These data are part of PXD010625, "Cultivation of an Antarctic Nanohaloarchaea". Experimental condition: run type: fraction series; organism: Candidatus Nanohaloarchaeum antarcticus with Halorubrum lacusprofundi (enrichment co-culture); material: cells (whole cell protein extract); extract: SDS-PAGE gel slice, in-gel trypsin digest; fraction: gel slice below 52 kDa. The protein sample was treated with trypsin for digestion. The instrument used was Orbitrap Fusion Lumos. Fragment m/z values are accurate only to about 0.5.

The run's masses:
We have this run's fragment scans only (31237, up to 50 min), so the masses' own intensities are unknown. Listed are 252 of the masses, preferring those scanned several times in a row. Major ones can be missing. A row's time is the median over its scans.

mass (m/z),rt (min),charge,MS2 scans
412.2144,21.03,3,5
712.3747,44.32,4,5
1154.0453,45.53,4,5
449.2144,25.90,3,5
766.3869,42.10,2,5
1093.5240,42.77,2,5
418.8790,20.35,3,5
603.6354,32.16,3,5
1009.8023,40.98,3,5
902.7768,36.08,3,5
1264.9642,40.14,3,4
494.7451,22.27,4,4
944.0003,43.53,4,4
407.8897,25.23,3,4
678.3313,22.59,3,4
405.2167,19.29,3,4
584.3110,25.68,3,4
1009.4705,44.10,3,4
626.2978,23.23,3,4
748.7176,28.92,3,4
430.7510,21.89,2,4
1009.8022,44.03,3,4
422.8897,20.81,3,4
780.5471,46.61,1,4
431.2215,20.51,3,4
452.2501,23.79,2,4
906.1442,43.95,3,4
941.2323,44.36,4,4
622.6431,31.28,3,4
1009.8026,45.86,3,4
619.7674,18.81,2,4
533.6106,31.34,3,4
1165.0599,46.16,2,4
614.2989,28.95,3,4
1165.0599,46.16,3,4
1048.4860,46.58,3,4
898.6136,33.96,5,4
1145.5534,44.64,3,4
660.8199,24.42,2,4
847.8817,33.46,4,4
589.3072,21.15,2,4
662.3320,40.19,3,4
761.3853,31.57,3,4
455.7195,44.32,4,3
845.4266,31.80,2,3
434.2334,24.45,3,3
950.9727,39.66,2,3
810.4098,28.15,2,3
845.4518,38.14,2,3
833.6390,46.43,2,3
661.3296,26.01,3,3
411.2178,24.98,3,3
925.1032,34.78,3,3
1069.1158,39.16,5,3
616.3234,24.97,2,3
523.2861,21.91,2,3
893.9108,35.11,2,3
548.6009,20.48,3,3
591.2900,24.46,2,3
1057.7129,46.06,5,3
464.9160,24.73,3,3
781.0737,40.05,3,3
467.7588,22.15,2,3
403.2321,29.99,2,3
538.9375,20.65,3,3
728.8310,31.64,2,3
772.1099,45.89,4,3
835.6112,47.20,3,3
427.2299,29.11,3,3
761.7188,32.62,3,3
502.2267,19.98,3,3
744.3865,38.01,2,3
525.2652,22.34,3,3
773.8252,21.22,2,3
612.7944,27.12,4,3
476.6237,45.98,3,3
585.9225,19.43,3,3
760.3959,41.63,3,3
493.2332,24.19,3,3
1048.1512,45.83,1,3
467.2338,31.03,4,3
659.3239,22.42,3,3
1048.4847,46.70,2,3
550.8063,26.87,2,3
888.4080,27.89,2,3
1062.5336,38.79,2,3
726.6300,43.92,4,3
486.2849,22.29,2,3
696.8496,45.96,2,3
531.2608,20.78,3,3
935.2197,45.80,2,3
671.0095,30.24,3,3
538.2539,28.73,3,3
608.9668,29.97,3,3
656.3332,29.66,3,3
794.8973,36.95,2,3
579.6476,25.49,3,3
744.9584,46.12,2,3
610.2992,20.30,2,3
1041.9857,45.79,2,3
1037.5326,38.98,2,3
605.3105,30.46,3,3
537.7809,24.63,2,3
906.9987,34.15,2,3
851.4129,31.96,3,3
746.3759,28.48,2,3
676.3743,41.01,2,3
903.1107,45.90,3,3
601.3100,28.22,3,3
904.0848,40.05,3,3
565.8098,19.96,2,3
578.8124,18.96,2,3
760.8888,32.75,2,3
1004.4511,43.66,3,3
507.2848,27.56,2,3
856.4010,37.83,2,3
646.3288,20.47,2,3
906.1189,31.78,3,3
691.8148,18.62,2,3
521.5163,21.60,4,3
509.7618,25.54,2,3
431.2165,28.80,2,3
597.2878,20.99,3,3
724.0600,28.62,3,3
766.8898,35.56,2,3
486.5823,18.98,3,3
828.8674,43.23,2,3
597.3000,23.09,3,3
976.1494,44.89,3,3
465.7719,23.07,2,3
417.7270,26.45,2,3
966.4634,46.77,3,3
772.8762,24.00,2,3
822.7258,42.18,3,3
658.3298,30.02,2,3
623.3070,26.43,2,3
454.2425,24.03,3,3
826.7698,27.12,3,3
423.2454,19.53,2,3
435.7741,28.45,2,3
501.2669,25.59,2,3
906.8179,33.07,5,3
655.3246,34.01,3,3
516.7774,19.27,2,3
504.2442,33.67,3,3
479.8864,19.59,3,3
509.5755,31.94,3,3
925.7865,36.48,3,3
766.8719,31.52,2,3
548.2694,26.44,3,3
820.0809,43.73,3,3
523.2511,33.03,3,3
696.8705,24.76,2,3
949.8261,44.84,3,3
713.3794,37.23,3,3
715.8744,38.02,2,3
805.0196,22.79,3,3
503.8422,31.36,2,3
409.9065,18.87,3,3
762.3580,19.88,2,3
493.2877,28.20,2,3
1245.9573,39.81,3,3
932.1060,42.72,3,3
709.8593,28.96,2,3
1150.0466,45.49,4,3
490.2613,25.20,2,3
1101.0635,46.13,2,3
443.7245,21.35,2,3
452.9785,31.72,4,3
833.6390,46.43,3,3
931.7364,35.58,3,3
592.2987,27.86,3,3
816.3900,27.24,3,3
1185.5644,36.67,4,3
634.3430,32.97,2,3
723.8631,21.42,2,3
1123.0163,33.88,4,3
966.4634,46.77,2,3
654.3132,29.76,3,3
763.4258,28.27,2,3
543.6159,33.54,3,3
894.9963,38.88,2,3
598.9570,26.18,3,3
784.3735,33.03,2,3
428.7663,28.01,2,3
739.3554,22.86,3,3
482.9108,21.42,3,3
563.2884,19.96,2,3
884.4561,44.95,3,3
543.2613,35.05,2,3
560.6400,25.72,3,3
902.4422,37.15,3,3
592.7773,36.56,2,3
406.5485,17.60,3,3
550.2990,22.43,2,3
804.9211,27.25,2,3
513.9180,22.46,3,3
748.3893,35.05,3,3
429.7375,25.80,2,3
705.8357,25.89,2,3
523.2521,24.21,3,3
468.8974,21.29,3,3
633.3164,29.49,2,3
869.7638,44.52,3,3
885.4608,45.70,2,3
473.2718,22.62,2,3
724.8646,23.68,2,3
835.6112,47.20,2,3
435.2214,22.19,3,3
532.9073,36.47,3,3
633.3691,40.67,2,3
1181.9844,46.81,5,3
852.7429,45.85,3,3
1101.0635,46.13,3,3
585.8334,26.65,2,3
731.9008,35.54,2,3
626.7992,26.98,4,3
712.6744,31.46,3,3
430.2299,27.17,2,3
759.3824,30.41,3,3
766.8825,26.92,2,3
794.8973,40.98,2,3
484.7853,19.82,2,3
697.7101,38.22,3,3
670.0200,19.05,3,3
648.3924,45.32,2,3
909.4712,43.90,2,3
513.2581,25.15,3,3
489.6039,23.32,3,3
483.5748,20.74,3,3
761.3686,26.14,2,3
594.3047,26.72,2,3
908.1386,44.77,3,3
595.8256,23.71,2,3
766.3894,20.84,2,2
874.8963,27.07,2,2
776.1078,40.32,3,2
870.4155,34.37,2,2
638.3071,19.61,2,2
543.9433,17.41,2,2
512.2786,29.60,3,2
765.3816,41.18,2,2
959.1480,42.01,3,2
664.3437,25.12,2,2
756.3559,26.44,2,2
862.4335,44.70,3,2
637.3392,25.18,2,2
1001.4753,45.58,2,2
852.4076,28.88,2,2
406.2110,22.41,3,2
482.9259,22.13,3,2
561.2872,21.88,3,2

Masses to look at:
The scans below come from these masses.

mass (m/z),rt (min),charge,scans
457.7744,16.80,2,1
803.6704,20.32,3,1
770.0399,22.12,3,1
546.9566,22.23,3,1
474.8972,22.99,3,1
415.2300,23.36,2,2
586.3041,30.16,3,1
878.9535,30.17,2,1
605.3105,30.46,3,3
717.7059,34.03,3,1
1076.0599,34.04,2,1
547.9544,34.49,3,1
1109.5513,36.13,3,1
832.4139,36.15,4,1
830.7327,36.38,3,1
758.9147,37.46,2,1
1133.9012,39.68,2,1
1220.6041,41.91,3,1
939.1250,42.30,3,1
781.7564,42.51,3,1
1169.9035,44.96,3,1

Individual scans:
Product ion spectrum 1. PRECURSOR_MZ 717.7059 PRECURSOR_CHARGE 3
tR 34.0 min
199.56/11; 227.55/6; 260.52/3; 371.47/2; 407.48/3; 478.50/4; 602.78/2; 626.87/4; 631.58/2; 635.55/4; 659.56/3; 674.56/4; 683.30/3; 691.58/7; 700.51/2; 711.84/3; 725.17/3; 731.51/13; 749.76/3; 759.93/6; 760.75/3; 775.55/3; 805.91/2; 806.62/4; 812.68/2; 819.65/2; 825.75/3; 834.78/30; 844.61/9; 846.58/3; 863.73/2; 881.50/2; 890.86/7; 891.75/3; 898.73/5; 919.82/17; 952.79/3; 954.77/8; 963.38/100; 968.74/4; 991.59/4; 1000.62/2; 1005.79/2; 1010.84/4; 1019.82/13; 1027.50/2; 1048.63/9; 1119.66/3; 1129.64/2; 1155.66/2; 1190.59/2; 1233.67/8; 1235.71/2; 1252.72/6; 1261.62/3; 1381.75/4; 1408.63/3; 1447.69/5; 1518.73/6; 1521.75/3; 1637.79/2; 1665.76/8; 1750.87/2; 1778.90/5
Suggested sequence: LLSGLGNDEPTRQYEAFLK
Confidence: confident, 99%
Alternative assignments: -
Identified fragments:
260.52 → y2+
407.48 → y3+
478.50 → y4+
898.73 → y7+
1155.66 → y9+
1252.72 → y10+
834.78 → y14++
919.82 → y16++
963.38 → y17++
1019.82 → y18++
227.55 → b2+
371.47 → b4+
199.56 → a2+

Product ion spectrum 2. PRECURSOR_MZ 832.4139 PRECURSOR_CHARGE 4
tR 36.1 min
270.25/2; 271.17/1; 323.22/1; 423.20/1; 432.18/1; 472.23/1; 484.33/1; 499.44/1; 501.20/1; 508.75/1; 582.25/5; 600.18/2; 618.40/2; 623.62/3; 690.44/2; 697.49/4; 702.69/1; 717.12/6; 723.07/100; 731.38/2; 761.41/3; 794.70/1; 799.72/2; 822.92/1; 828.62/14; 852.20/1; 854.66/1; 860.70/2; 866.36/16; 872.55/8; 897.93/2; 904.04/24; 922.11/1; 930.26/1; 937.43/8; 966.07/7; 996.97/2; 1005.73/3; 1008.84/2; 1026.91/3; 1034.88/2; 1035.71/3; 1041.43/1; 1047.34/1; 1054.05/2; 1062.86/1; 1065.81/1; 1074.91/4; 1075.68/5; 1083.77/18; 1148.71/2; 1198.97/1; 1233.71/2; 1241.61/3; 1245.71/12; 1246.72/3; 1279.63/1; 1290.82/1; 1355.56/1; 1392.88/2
Suggested sequence: TSDQSVLLSDDPPLDLRLSEEELENARER
Confidence: confident, 99%
Alternative assignments: -
Identified fragments:
872.55 → y14++
582.25 → y14+++
1083.77 → y18++
723.07 → y18+++
799.72 → y20+++
828.62 → y21+++
866.36 → y22+++
904.04 → y23+++
966.07 → y25+++
1241.61 → b12-NH3+

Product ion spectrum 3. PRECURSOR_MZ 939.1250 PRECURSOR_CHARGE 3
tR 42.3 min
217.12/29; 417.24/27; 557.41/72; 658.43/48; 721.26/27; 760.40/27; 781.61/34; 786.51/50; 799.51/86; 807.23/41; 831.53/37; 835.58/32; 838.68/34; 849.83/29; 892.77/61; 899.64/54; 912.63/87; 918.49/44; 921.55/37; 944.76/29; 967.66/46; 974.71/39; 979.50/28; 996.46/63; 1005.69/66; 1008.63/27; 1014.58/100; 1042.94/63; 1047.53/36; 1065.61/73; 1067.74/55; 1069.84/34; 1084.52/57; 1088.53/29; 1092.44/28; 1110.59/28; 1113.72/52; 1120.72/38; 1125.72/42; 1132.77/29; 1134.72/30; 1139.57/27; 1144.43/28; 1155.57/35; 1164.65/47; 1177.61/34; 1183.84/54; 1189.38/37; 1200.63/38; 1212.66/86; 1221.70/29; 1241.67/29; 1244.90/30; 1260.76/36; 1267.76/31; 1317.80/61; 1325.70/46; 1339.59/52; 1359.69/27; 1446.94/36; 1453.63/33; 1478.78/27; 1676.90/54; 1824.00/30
Suggested sequence: LMTAMEEWFDDEGFVDIKTPLISK
Confidence: confident, 99%
Alternative assignments: -
Identified fragments:
557.41 → y5+
658.43 → y6+
786.51 → y7+
899.64 → y8+
1014.58 → y9+
1113.72 → y10+
1260.76 → y11+
1317.80 → y12+
1446.94 → y13+
781.61 → y14++
1676.90 → y15+
1824.00 → y16+
912.63 → y16++
1005.69 → y17++
1134.72 → y19++
417.24 → b4+
1139.57 → b9+
217.12 → a2+ or y2-NH3+

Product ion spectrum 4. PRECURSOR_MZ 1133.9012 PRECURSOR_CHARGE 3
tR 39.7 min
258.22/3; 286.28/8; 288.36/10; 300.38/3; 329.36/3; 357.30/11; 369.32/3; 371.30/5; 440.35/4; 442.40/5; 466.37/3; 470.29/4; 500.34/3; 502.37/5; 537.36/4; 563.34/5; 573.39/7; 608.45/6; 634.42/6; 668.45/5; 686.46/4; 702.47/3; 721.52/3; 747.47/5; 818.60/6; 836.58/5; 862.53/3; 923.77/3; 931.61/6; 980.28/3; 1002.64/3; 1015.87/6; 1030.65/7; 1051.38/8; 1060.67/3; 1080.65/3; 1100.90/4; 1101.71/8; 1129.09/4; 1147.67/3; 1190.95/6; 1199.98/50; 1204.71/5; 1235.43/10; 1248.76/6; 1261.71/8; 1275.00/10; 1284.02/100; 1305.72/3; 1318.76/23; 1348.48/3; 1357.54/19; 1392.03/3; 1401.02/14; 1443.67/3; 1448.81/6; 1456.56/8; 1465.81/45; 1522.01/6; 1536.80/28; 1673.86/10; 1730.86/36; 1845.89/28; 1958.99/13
Suggested sequence: VADAIESFPAPTVAAIDGHAFGGGSELALAC[+57.0215]DLR with an M+1 precursor
Confidence: fairly confident, 90%
Alternative assignments: -
Identified fragments:
288.36 → y2+
563.34 → y4+
634.42 → y5+
747.47 → y6+
818.60 → y7+
931.61 → y8+
1060.67 → y9+
1147.67 → y10+
1204.71 → y11+
1261.71 → y12+
1318.76 → y13+
1465.81 → y14+
1536.80 → y15+
1673.86 → y16+
1730.86 → y17+
1845.89 → y18+
1958.99 → y19+
980.28 → y19++
1015.87 → y20++
1051.38 → y21++
1199.98 → y24++
1235.43 → y25++
1284.02 → y26++
1357.54 → y27++
1401.02 → y28++
1522.01 → y30++
286.28 → b3+
357.30 → b4+
470.29 → b5+
686.46 → b7+
1448.81 → y14-NH3+
1275.00 → y26-H2O++
1456.56 → y29-H2O++
668.45 → b7-H2O+
1080.65 → b11-H2O+
258.22 → a3+
329.36 → a4+
442.40 → a5+

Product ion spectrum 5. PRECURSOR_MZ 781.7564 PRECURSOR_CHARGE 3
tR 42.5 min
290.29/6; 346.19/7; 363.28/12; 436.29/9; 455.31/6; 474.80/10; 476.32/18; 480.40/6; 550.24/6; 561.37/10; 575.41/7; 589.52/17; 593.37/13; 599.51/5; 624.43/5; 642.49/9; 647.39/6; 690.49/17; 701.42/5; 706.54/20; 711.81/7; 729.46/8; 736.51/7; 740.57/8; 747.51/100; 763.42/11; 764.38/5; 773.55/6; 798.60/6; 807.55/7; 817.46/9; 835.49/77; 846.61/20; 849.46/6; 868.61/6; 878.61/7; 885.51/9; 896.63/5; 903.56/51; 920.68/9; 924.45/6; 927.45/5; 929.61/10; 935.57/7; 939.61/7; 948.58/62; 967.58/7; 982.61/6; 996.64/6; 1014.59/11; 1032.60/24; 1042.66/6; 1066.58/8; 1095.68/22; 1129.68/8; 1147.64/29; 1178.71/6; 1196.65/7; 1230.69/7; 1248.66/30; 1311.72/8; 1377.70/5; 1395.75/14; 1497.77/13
Suggested sequence: VAHATLLEIFTDEGVGTLITRS
Confidence: confident, 99%
Alternative assignments: -
Identified fragments:
363.28 → y3+
476.32 → y4+
589.52 → y5+
690.49 → y6+
747.51 → y7+
846.61 → y8+
903.56 → y9+
1032.60 → y10+
1147.64 → y11+
1248.66 → y12+
1395.75 → y13+
480.40 → b5+
593.37 → b6+
706.54 → b7+
835.49 → b8+
948.58 → b9+
474.80 → b9++
1095.68 → b10+
1196.65 → b11+
1311.72 → b12+
1497.77 → b14+
346.19 → y3-NH3+
729.46 → y7-H2O+
885.51 → y9-H2O+
1014.59 → y10-H2O+
1129.68 → y11-H2O+
1230.69 → y12-H2O+
1377.70 → y13-H2O+
290.29 → b3-H2O+
575.41 → b6-H2O+
817.46 → b8-H2O+
1178.71 → b11-H2O+
647.39 → b12-H2O++
740.57 → b14-H2O++
807.55 → a8+
920.68 → a9+

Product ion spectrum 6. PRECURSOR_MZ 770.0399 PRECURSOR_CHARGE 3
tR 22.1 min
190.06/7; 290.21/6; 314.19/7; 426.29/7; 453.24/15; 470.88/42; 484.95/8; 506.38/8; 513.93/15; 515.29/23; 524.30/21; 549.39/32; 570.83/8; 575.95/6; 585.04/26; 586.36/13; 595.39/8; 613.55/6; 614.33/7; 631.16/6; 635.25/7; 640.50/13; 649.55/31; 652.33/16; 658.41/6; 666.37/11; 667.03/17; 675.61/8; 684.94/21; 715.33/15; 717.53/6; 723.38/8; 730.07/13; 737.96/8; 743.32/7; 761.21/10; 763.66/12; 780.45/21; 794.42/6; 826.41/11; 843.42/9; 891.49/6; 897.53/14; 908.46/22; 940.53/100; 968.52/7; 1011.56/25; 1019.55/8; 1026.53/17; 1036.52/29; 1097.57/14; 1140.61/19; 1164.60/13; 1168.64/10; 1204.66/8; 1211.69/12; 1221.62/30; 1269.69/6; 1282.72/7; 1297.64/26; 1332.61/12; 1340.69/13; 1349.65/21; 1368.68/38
Suggested sequence: RKEPEEGAEAAEAPQEAPAEAK
Confidence: confident, 99%
Alternative assignments: -
Identified fragments:
515.29 → y5+
586.36 → y6+
715.33 → y7+
843.42 → y8+
940.53 → y9+
470.88 → y9++
1011.56 → y10+
506.38 → y10++
1140.61 → y11+
570.83 → y11++
1211.69 → y12+
1282.72 → y13+
897.53 → b8+
1026.53 → b9+
513.93 → b9++
1097.57 → b10+
549.39 → b10++
1168.64 → b11+
585.04 → b11++
1297.64 → b12+
649.55 → b12++
1368.68 → b13+
684.94 → b13++
575.95 → b11-H2O++
640.50 → b12-H2O++ or b5+

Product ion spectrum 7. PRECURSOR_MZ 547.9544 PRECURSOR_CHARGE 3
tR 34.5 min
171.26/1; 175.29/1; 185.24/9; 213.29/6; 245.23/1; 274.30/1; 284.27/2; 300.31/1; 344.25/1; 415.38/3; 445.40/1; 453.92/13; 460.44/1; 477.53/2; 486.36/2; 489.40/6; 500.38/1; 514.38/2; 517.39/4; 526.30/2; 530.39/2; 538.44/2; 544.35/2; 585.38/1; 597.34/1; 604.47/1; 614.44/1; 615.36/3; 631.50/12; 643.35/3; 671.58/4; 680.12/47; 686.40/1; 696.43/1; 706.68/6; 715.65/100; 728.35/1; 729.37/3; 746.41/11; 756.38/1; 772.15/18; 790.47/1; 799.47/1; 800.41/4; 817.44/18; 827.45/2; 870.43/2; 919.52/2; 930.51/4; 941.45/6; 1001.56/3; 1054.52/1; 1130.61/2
Suggested sequence: VIAPWREWDLNSR
Confidence: confident, 99%
Alternative assignments: -
Identified fragments:
489.40 → y4+
631.50 → y9++
680.12 → y10++
453.92 → y10+++
715.65 → y11++
772.15 → y12++
213.29 → b2+
185.24 → a2+

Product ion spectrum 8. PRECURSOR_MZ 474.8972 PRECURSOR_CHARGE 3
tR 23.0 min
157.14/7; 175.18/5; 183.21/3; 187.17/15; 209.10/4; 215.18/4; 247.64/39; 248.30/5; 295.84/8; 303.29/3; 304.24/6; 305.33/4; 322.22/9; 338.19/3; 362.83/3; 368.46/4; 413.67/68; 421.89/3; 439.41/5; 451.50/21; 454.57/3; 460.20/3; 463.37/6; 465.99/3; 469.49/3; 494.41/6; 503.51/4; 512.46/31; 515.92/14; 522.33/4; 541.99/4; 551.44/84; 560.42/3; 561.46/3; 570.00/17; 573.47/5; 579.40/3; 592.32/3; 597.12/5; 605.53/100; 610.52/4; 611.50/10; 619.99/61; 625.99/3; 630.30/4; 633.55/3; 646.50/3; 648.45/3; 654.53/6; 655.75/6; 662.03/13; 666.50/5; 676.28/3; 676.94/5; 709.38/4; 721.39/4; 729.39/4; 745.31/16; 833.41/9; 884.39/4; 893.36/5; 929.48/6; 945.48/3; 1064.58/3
Suggested sequence: ALHAEYEDYRR
Confidence: confident, 98%
Alternative assignments: -
Identified fragments:
175.18 → y1+
494.41 → y3+
247.64 → y3++
515.92 → y7++
551.44 → y8++
619.99 → y9++
413.67 → y9+++
322.22 → b3+
522.33 → b5+
929.48 → b8+
304.24 → b3-H2O+
451.50 → y6++ or y10+++

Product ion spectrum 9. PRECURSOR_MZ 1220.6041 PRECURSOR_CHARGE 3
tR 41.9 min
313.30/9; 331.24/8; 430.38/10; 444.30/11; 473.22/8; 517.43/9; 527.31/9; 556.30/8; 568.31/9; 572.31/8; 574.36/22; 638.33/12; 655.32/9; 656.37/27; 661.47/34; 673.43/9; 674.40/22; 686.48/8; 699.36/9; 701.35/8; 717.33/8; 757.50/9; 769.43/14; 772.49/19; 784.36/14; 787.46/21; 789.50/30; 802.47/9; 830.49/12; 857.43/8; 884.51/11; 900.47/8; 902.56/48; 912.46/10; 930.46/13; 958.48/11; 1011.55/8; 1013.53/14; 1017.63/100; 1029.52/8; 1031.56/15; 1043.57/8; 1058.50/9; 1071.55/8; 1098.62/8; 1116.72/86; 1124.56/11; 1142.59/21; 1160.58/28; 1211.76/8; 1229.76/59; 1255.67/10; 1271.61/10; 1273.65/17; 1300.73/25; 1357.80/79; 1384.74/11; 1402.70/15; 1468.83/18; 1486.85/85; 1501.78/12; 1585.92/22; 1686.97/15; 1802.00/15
Suggested sequence: TTQITEIDEEIEVGDNADTVEGALVDIQSGSGLIK
Confidence: confident, 99%
Alternative assignments: -
Identified fragments:
430.38 → y4+
517.43 → y5+
574.36 → y6+
661.47 → y7+
789.50 → y8+
902.56 → y9+
1017.63 → y10+
1116.72 → y11+
1229.76 → y12+
1300.73 → y13+
1357.80 → y14+
1486.85 → y15+
1585.92 → y16+
1686.97 → y17+
1802.00 → y18+
331.24 → b3+
444.30 → b4+
674.40 → b6+
787.46 → b7+
1031.56 → b9+
1160.58 → b10+
1273.65 → b11+
1402.70 → b12+
1501.78 → b13+
556.30 → y6-H2O+
772.49 → y8-NH3+
1098.62 → y11-H2O+
1211.76 → y12-H2O+
1468.83 → y15-H2O+
527.31 → b5-H2O+
656.37 → b6-H2O+
769.43 → b7-H2O+
1013.53 → b9-H2O+
1142.59 → b10-H2O+
1255.67 → b11-H2O+
1384.74 → b12-H2O+
884.51 → b8-H2O+ or y9-H2O+

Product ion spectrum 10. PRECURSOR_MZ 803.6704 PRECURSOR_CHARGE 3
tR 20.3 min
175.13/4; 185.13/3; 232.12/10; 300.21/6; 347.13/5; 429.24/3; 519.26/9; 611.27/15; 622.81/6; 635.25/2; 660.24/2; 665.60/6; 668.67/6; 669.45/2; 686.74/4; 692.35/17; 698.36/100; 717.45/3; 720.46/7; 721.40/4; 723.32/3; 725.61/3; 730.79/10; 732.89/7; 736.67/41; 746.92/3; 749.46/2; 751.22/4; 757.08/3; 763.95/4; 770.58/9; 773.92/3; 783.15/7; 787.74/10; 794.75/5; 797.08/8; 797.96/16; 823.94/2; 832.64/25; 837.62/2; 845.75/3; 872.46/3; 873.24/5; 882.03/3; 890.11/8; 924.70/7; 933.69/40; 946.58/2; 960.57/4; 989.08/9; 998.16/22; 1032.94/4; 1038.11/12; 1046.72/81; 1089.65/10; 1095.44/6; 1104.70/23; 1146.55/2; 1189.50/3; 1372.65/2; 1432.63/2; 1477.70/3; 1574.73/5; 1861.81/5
Suggested sequence: TTDPESDAKEDTQRDSNGDDGR
Confidence: confident, 99%
Alternative assignments: -
Identified fragments:
232.12 → y2+
347.13 → y3+
519.26 → y5+
720.46 → y7+
732.89 → y13++
797.08 → y14++
832.64 → y15++
890.11 → y16++
933.69 → y17++
622.81 → y17+++
998.16 → y18++
1046.72 → y19++
698.36 → y19+++
736.67 → y20+++
1189.50 → b11+
1574.73 → b14+
845.75 → b15++
1089.65 → b20++
989.08 → y18-H2O++
185.13 → b2-H2O+
300.21 → b3-H2O+
692.35 → y19-H2O+++ or y19-NH3+++
730.79 → y20-H2O+++ or y20-NH3+++
787.74 → b14++ or y14-H2O++
797.96 → parent-H2O+++
721.40 → y7+ isotope

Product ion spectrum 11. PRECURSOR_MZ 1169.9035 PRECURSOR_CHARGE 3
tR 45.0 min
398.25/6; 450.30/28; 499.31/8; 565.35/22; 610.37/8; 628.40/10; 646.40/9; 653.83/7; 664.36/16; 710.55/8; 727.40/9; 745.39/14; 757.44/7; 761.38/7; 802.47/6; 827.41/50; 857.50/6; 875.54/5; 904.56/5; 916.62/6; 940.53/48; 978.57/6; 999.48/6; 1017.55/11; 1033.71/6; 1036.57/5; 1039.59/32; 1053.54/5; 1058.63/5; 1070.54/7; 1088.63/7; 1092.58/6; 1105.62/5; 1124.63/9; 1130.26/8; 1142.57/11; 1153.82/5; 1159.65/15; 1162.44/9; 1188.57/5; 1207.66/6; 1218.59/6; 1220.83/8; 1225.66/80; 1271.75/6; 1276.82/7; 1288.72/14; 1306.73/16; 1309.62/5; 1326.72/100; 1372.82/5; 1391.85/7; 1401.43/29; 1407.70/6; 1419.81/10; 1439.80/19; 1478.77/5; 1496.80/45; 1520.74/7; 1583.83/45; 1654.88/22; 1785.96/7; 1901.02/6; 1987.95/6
Suggested sequence: NVTTTEVGNTAAFLTSDMASGITGEVIYVDAGFR
Confidence: confident, 99%
Alternative assignments: -
Identified fragments:
450.30 → y4+
565.35 → y5+
664.36 → y6+
827.41 → y7+
940.53 → y8+
1039.59 → y9+
1225.66 → y11+
1326.72 → y12+
1439.80 → y13+
1496.80 → y14+
1583.83 → y15+
1654.88 → y16+
1785.96 → y17+
1901.02 → y18+
1987.95 → y19+
745.39 → b7+
802.47 → b8+
916.62 → b9+
1017.55 → b10+
1088.63 → b11+
1159.65 → b12+
1306.73 → b13+
653.83 → b13++
1419.81 → b14+
710.55 → b14++
1207.66 → y11-H2O+
1309.62 → y12-NH3+
1478.77 → y14-H2O+
1092.58 → y21-H2O++
398.25 → b4-H2O+
499.31 → b5-H2O+
628.40 → b6-H2O+
727.40 → b7-H2O+
999.48 → b10-H2O+
1070.54 → b11-H2O+
1288.72 → b13-H2O+
1391.85 → a14+
646.40 → b6+ or y6-H2O+

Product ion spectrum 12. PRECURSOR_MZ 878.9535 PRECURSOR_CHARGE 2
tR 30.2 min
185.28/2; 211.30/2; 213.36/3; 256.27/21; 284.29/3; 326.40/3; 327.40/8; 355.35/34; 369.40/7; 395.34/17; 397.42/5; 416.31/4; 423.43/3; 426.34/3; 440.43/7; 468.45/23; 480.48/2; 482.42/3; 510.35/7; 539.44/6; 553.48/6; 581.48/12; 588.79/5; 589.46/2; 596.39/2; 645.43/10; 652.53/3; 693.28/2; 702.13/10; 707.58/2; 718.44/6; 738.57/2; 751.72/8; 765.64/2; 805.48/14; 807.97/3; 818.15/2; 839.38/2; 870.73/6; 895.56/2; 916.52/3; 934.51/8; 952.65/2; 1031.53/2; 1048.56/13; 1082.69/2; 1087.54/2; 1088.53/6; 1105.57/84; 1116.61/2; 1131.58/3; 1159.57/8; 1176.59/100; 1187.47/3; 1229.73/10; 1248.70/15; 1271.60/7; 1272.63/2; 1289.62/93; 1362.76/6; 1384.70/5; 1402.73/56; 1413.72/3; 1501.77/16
Suggested sequence: AAIVILAGNESHADYGR
Confidence: confident, 99%
Alternative assignments: -
Identified fragments:
395.34 → y3+
510.35 → y4+
718.44 → y6+
805.48 → y7+
934.51 → y8+
1048.56 → y9+
1105.57 → y10+
1176.59 → y11+
1289.62 → y12+
645.43 → y12++
1402.73 → y13+
702.13 → y13++
1501.77 → y14+
807.97 → y15++
256.27 → b3+
355.35 → b4+
468.45 → b5+
581.48 → b6+
652.53 → b7+
952.65 → b10+
1362.76 → b14+
916.52 → y8-H2O+
1031.53 → y9-NH3+
1087.54 → y10-H2O+
1088.53 → y10-NH3+
1271.60 → y12-H2O+
1384.70 → y13-H2O+
1229.73 → b13-H2O+
327.40 → a4+
440.43 → a5+

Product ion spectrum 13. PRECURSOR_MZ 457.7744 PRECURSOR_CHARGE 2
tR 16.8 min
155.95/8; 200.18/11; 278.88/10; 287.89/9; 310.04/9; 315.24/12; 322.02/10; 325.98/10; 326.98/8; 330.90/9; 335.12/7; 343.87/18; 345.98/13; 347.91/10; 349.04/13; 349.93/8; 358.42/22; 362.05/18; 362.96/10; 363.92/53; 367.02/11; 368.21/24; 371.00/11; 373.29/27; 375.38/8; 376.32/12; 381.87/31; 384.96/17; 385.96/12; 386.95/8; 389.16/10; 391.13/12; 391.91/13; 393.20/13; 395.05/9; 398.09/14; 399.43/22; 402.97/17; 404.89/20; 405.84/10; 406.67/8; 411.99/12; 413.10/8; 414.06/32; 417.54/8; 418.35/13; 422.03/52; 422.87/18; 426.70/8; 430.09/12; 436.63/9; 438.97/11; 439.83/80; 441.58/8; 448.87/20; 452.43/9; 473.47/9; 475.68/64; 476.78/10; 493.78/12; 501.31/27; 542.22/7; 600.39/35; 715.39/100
Suggested sequence: AKDVKPTR
Confidence: confident, 99%
Alternative assignments: -
Identified fragments:
373.29 → y3+
501.31 → y4+
600.39 → y5+
715.39 → y6+
200.18 → b2+
315.24 → b3+
542.22 → b5+
448.87 → parent-H2O++

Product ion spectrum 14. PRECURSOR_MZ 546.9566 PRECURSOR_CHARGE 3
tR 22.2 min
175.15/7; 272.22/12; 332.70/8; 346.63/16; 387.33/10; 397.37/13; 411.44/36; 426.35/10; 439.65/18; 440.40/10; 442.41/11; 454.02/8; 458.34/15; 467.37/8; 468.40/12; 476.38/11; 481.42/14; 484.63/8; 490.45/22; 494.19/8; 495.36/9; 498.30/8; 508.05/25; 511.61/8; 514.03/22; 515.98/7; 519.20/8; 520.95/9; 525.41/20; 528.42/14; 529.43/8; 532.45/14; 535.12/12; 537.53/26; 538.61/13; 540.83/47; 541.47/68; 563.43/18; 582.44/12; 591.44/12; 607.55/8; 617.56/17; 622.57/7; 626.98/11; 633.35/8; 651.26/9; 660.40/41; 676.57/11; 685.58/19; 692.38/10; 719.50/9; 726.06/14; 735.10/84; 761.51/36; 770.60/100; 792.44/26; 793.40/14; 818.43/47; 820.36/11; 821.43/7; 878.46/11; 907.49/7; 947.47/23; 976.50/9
Suggested sequence: VAVRHEEGTDSAVIR
Confidence: confident, 99%
Alternative assignments: -
Identified fragments:
175.15 → y1+
387.33 → y3+
458.34 → y4+
660.40 → y6+
761.51 → y7+
818.43 → y8+
947.47 → y9+
607.55 → y11++
685.58 → y12++
735.10 → y13++
770.60 → y14++
426.35 → b4+
563.43 → b5+
692.38 → b6+
346.63 → b6++
411.44 → b7++
878.46 → b8+
591.44 → b11++
626.98 → b12++
726.06 → y13-H2O++
481.42 → b9-H2O++
582.44 → b11-H2O++
490.45 → b9++ or y13+++
676.57 → b13++ or y12-H2O++

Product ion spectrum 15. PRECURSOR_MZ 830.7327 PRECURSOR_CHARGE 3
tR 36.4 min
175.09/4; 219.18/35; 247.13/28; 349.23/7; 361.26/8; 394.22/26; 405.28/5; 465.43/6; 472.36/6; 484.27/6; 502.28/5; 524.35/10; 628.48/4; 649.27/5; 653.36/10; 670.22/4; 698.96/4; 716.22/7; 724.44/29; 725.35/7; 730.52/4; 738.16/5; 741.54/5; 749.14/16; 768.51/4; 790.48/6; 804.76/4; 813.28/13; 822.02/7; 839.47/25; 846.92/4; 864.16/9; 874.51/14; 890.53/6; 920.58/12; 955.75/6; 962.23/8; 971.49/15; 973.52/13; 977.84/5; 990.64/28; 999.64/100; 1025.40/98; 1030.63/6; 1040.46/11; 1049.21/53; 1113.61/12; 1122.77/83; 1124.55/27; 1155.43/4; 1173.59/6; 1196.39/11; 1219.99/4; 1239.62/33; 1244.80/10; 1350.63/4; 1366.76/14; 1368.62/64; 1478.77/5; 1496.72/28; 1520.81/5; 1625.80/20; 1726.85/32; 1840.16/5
Suggested sequence: VFFVGTLTEKEDVGEDAEYWR
Confidence: confident, 99%
Alternative assignments: -
Identified fragments:
175.09 → y1+
361.26 → y2+
524.35 → y3+
653.36 → y4+
724.44 → y5+
839.47 → y6+
1025.40 → y8+
1124.55 → y9+
1239.62 → y10+
1368.62 → y11+
1496.72 → y12+
749.14 → y12++
1625.80 → y13+
813.28 → y13++
1726.85 → y14+
864.16 → y14++
920.58 → y15++
999.64 → y17++
1049.21 → y18++
1196.39 → y20++
247.13 → b2+
394.22 → b3+
1366.76 → b12+
1350.63 → y11-H2O+
1478.77 → y12-H2O+
962.23 → y16-H2O++
990.64 → y17-H2O++
1113.61 → y19-H2O++
219.18 → a2+
465.43 → a4+
1040.46 → y18-NH3++ or y18-H2O++
1122.77 → y19++ or b10+
725.35 → y5+ isotope

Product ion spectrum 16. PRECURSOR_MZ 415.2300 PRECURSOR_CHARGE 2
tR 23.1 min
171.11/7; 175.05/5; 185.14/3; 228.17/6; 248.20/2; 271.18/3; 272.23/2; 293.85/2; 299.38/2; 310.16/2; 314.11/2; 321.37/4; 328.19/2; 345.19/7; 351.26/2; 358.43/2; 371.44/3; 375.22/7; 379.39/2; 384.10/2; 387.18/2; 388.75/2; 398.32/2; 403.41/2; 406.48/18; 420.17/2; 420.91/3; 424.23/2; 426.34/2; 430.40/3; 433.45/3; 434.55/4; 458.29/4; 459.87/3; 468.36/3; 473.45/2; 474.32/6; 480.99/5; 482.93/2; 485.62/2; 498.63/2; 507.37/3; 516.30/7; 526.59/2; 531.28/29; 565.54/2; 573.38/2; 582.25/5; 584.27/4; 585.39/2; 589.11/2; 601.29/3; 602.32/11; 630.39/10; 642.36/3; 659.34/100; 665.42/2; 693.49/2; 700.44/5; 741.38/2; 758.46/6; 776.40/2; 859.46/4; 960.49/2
Suggested sequence: GIGAGVAER
Confidence: confident, 99%
Alternative assignments: -
Identified fragments:
175.05 → y1+
375.22 → y3+
474.32 → y4+
531.28 → y5+
602.32 → y6+
659.34 → y7+
171.11 → b2+
228.17 → b3+
584.27 → y6-H2O+
642.36 → y7-NH3+
271.18 → a4+
406.48 → parent-H2O++

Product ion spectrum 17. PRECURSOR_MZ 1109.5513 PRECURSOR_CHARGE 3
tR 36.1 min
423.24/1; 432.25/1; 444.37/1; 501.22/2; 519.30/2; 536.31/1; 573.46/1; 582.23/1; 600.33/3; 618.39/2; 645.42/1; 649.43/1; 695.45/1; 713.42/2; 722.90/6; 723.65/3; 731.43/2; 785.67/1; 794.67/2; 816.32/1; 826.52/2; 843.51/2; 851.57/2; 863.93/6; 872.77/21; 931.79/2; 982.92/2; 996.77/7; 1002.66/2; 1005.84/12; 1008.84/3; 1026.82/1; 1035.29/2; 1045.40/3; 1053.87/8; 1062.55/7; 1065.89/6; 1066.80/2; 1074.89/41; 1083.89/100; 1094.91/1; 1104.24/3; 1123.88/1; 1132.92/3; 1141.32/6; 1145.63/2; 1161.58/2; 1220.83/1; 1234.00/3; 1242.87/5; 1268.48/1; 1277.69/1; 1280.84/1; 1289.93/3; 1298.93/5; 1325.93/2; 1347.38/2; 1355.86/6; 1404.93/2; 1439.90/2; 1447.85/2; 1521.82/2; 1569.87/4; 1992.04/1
Same neutral mass as scan 2, in a different charge state and at about the same time. The peaks in common include scan 2's y14++, y18++ and y18+++.
Suggested sequence: TSDQSVLLSDDPPLDLRLSEEELENARER
Confidence: confident, 99%
Alternative assignments: -
Identified fragments:
872.77 → y14++
1083.89 → y18++
722.90 → y18+++
1141.32 → y19++
1298.93 → y22++
1569.87 → y27++
731.43 → b7+
1161.58 → b11+
1074.89 → y18-H2O++
600.33 → b6-H2O+
713.42 → b7-H2O+

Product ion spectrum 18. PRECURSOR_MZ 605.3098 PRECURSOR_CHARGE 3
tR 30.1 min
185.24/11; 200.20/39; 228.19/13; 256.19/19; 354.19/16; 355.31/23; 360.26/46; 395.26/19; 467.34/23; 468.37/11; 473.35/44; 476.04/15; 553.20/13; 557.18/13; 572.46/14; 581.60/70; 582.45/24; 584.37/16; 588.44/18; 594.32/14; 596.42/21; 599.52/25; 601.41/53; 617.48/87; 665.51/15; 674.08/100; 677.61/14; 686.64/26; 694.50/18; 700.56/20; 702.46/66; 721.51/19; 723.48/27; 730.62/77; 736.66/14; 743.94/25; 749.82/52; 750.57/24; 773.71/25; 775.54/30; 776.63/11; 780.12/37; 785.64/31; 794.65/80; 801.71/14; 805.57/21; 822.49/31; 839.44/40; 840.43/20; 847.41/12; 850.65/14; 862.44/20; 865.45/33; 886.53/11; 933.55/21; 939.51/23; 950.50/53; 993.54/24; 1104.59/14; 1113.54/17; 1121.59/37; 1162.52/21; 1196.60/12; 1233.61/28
Suggested sequence: AAIVILAGNESH[+57.0215]ADYGR
Confidence: tentative, 45%
Alternative assignments: AAIVILAGNESHAD[+57.0215]YGR [doubtful, 25%]
Positional isomers that this scan does not fully resolve.
Identified fragments, assuming the first:
395.26 → y3+
775.54 → y6+
862.44 → y7+
1162.52 → y10+
1233.61 → y11+
674.08 → y12++
730.62 → y13++
780.12 → y14++
256.19 → b3+
228.19 → a3+
355.31 → b4+ or b8++
581.60 → b6+ or y5+
617.48 → y11++ or b12++
599.52 → parent-H2O+++
776.63 → y6+ isotope

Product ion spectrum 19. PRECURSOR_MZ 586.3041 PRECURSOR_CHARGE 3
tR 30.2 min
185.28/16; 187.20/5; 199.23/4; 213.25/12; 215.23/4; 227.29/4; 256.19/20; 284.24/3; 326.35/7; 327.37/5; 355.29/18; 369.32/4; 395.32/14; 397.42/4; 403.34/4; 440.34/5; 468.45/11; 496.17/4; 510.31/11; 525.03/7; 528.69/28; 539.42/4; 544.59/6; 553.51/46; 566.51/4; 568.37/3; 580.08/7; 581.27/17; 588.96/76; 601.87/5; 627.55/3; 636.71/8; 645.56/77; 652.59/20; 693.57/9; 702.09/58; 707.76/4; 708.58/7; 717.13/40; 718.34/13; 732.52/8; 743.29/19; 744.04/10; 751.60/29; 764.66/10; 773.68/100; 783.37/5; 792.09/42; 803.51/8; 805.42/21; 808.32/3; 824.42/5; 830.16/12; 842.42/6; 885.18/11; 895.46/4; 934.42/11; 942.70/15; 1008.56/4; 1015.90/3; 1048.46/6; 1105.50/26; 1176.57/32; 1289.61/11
The same neutral mass as scan 12, at another charge and at about the same time. Shared peaks include scan 12's y7+, y8+, y9+, y10+, y11+, y12+, y12++ and y13++.
Suggested sequence: AAIVILAGNESHADYGR
Confidence: confident, 99%
Alternative assignments: -
Identified fragments:
395.32 → y3+
510.31 → y4+
581.27 → y5+
718.34 → y6+
805.42 → y7+
934.42 → y8+
1048.46 → y9+
525.03 → y9++
1105.50 → y10+
553.51 → y10++
1176.57 → y11+
1289.61 → y12+
645.56 → y12++
702.09 → y13++
751.60 → y14++
256.19 → b3+
355.29 → b4+
652.59 → b7+
792.09 → b16++
215.23 → y2-NH3+
440.34 → a5+
588.96 → y11++ or b12++

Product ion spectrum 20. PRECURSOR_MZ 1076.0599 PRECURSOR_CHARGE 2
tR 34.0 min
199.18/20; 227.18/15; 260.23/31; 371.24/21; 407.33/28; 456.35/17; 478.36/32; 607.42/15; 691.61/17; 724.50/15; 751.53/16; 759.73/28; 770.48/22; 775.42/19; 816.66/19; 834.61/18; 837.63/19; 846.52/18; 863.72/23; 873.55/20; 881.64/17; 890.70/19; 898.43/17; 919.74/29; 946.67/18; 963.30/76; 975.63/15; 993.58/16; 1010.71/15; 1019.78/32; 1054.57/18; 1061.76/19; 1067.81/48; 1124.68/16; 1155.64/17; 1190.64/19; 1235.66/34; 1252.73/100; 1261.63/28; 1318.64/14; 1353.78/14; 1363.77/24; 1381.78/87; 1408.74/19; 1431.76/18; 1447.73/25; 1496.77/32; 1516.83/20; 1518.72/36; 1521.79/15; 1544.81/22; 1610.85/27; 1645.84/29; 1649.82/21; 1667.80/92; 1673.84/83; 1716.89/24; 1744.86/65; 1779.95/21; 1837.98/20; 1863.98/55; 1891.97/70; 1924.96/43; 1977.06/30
Same neutral mass as scan 1, in a different charge state and at about the same time. The peaks in common include scan 1's y4+, y7+, y9+, y10+, y14++, y16++, y17++ and y18++.
Suggested sequence: LLSGLGNDEPTRQYEAFLK
Confidence: confident, 99%
Alternative assignments: -
Identified fragments:
260.23 → y2+
407.33 → y3+
478.36 → y4+
607.42 → y5+
898.43 → y7+
1054.57 → y8+
1155.64 → y9+
1252.73 → y10+
1381.78 → y11+
1496.77 → y12+
1610.85 → y13+
1667.80 → y14+
834.61 → y14++
1837.98 → y16+
919.74 → y16++
1924.96 → y17+
963.30 → y17++
1019.78 → y18++
227.18 → b2+
371.24 → b4+
1544.81 → b14+
1673.84 → b15+
837.63 → b15++
1744.86 → b16+
1891.97 → b17+
946.67 → b17++
1649.82 → y14-H2O+
1010.71 → y18-H2O++
199.18 → a2+
456.35 → a5+
1353.78 → a13+
1516.83 → a14+
1645.84 → a15+
1716.89 → a16+
691.61 → y11++ or b13++
770.48 → y6+ or b8+
1235.66 → b12-H2O+ or y10-NH3+
1363.77 → b13-H2O+ or y11-H2O+

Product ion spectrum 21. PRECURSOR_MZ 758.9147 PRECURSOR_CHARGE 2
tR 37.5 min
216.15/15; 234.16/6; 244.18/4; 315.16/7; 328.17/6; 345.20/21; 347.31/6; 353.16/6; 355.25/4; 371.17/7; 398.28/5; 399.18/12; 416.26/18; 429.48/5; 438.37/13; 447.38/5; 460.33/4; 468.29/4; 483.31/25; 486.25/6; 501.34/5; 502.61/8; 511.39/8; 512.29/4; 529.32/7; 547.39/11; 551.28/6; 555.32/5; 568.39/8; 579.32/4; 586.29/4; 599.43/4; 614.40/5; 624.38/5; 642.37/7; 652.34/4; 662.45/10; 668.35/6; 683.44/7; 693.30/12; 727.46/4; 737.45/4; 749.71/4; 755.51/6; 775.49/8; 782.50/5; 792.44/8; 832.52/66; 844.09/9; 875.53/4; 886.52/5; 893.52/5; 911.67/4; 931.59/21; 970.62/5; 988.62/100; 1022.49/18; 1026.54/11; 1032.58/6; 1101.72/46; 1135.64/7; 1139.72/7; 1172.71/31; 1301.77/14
Suggested sequence: TNEALGVGLDSLLSK
Confidence: confident, 99%
Alternative assignments: -
Identified fragments:
234.16 → y2+
347.31 → y3+
460.33 → y4+
547.39 → y5+
662.45 → y6+
775.49 → y7+
832.52 → y8+
931.59 → y9+
988.62 → y10+
1101.72 → y11+
1172.71 → y12+
1301.77 → y13+
216.15 → b2+
345.20 → b3+
416.26 → b4+
529.32 → b5+
586.29 → b6+
328.17 → b3-NH3+
398.28 → b4-H2O+
399.18 → b4-NH3+
511.39 → b5-H2O+
568.39 → b6-H2O+
668.35 → b7-NH3+
501.34 → a5+

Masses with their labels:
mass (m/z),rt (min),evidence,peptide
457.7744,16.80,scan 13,AKDVKPTR
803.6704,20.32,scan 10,TTDPESDAKEDTQRDSNGDDGR
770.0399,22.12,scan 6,RKEPEEGAEAAEAPQEAPAEAK
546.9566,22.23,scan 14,VAVRHEEGTDSAVIR
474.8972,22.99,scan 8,ALHAEYEDYRR
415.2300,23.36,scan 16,GIGAGVAER
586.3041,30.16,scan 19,AAIVILAGNESHADYGR
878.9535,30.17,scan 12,AAIVILAGNESHADYGR
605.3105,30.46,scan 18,AAIVILAGNESH[+57.0215]ADYGR (only a guess)
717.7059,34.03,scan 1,LLSGLGNDEPTRQYEAFLK
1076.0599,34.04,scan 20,LLSGLGNDEPTRQYEAFLK
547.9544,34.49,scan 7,VIAPWREWDLNSR
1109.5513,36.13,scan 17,TSDQSVLLSDDPPLDLRLSEEELENARER
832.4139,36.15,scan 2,TSDQSVLLSDDPPLDLRLSEEELENARER
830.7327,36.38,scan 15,VFFVGTLTEKEDVGEDAEYWR
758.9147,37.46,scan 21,TNEALGVGLDSLLSK
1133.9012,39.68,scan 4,VADAIESFPAPTVAAIDGHAFGGGSELALAC[+57.0215]DLR with an M+1 precursor
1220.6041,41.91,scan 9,TTQITEIDEEIEVGDNADTVEGALVDIQSGSGLIK
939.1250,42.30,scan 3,LMTAMEEWFDDEGFVDIKTPLISK
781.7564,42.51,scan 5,VAHATLLEIFTDEGVGTLITRS
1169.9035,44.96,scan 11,NVTTTEVGNTAAFLTSDMASGITGEVIYVDAGFR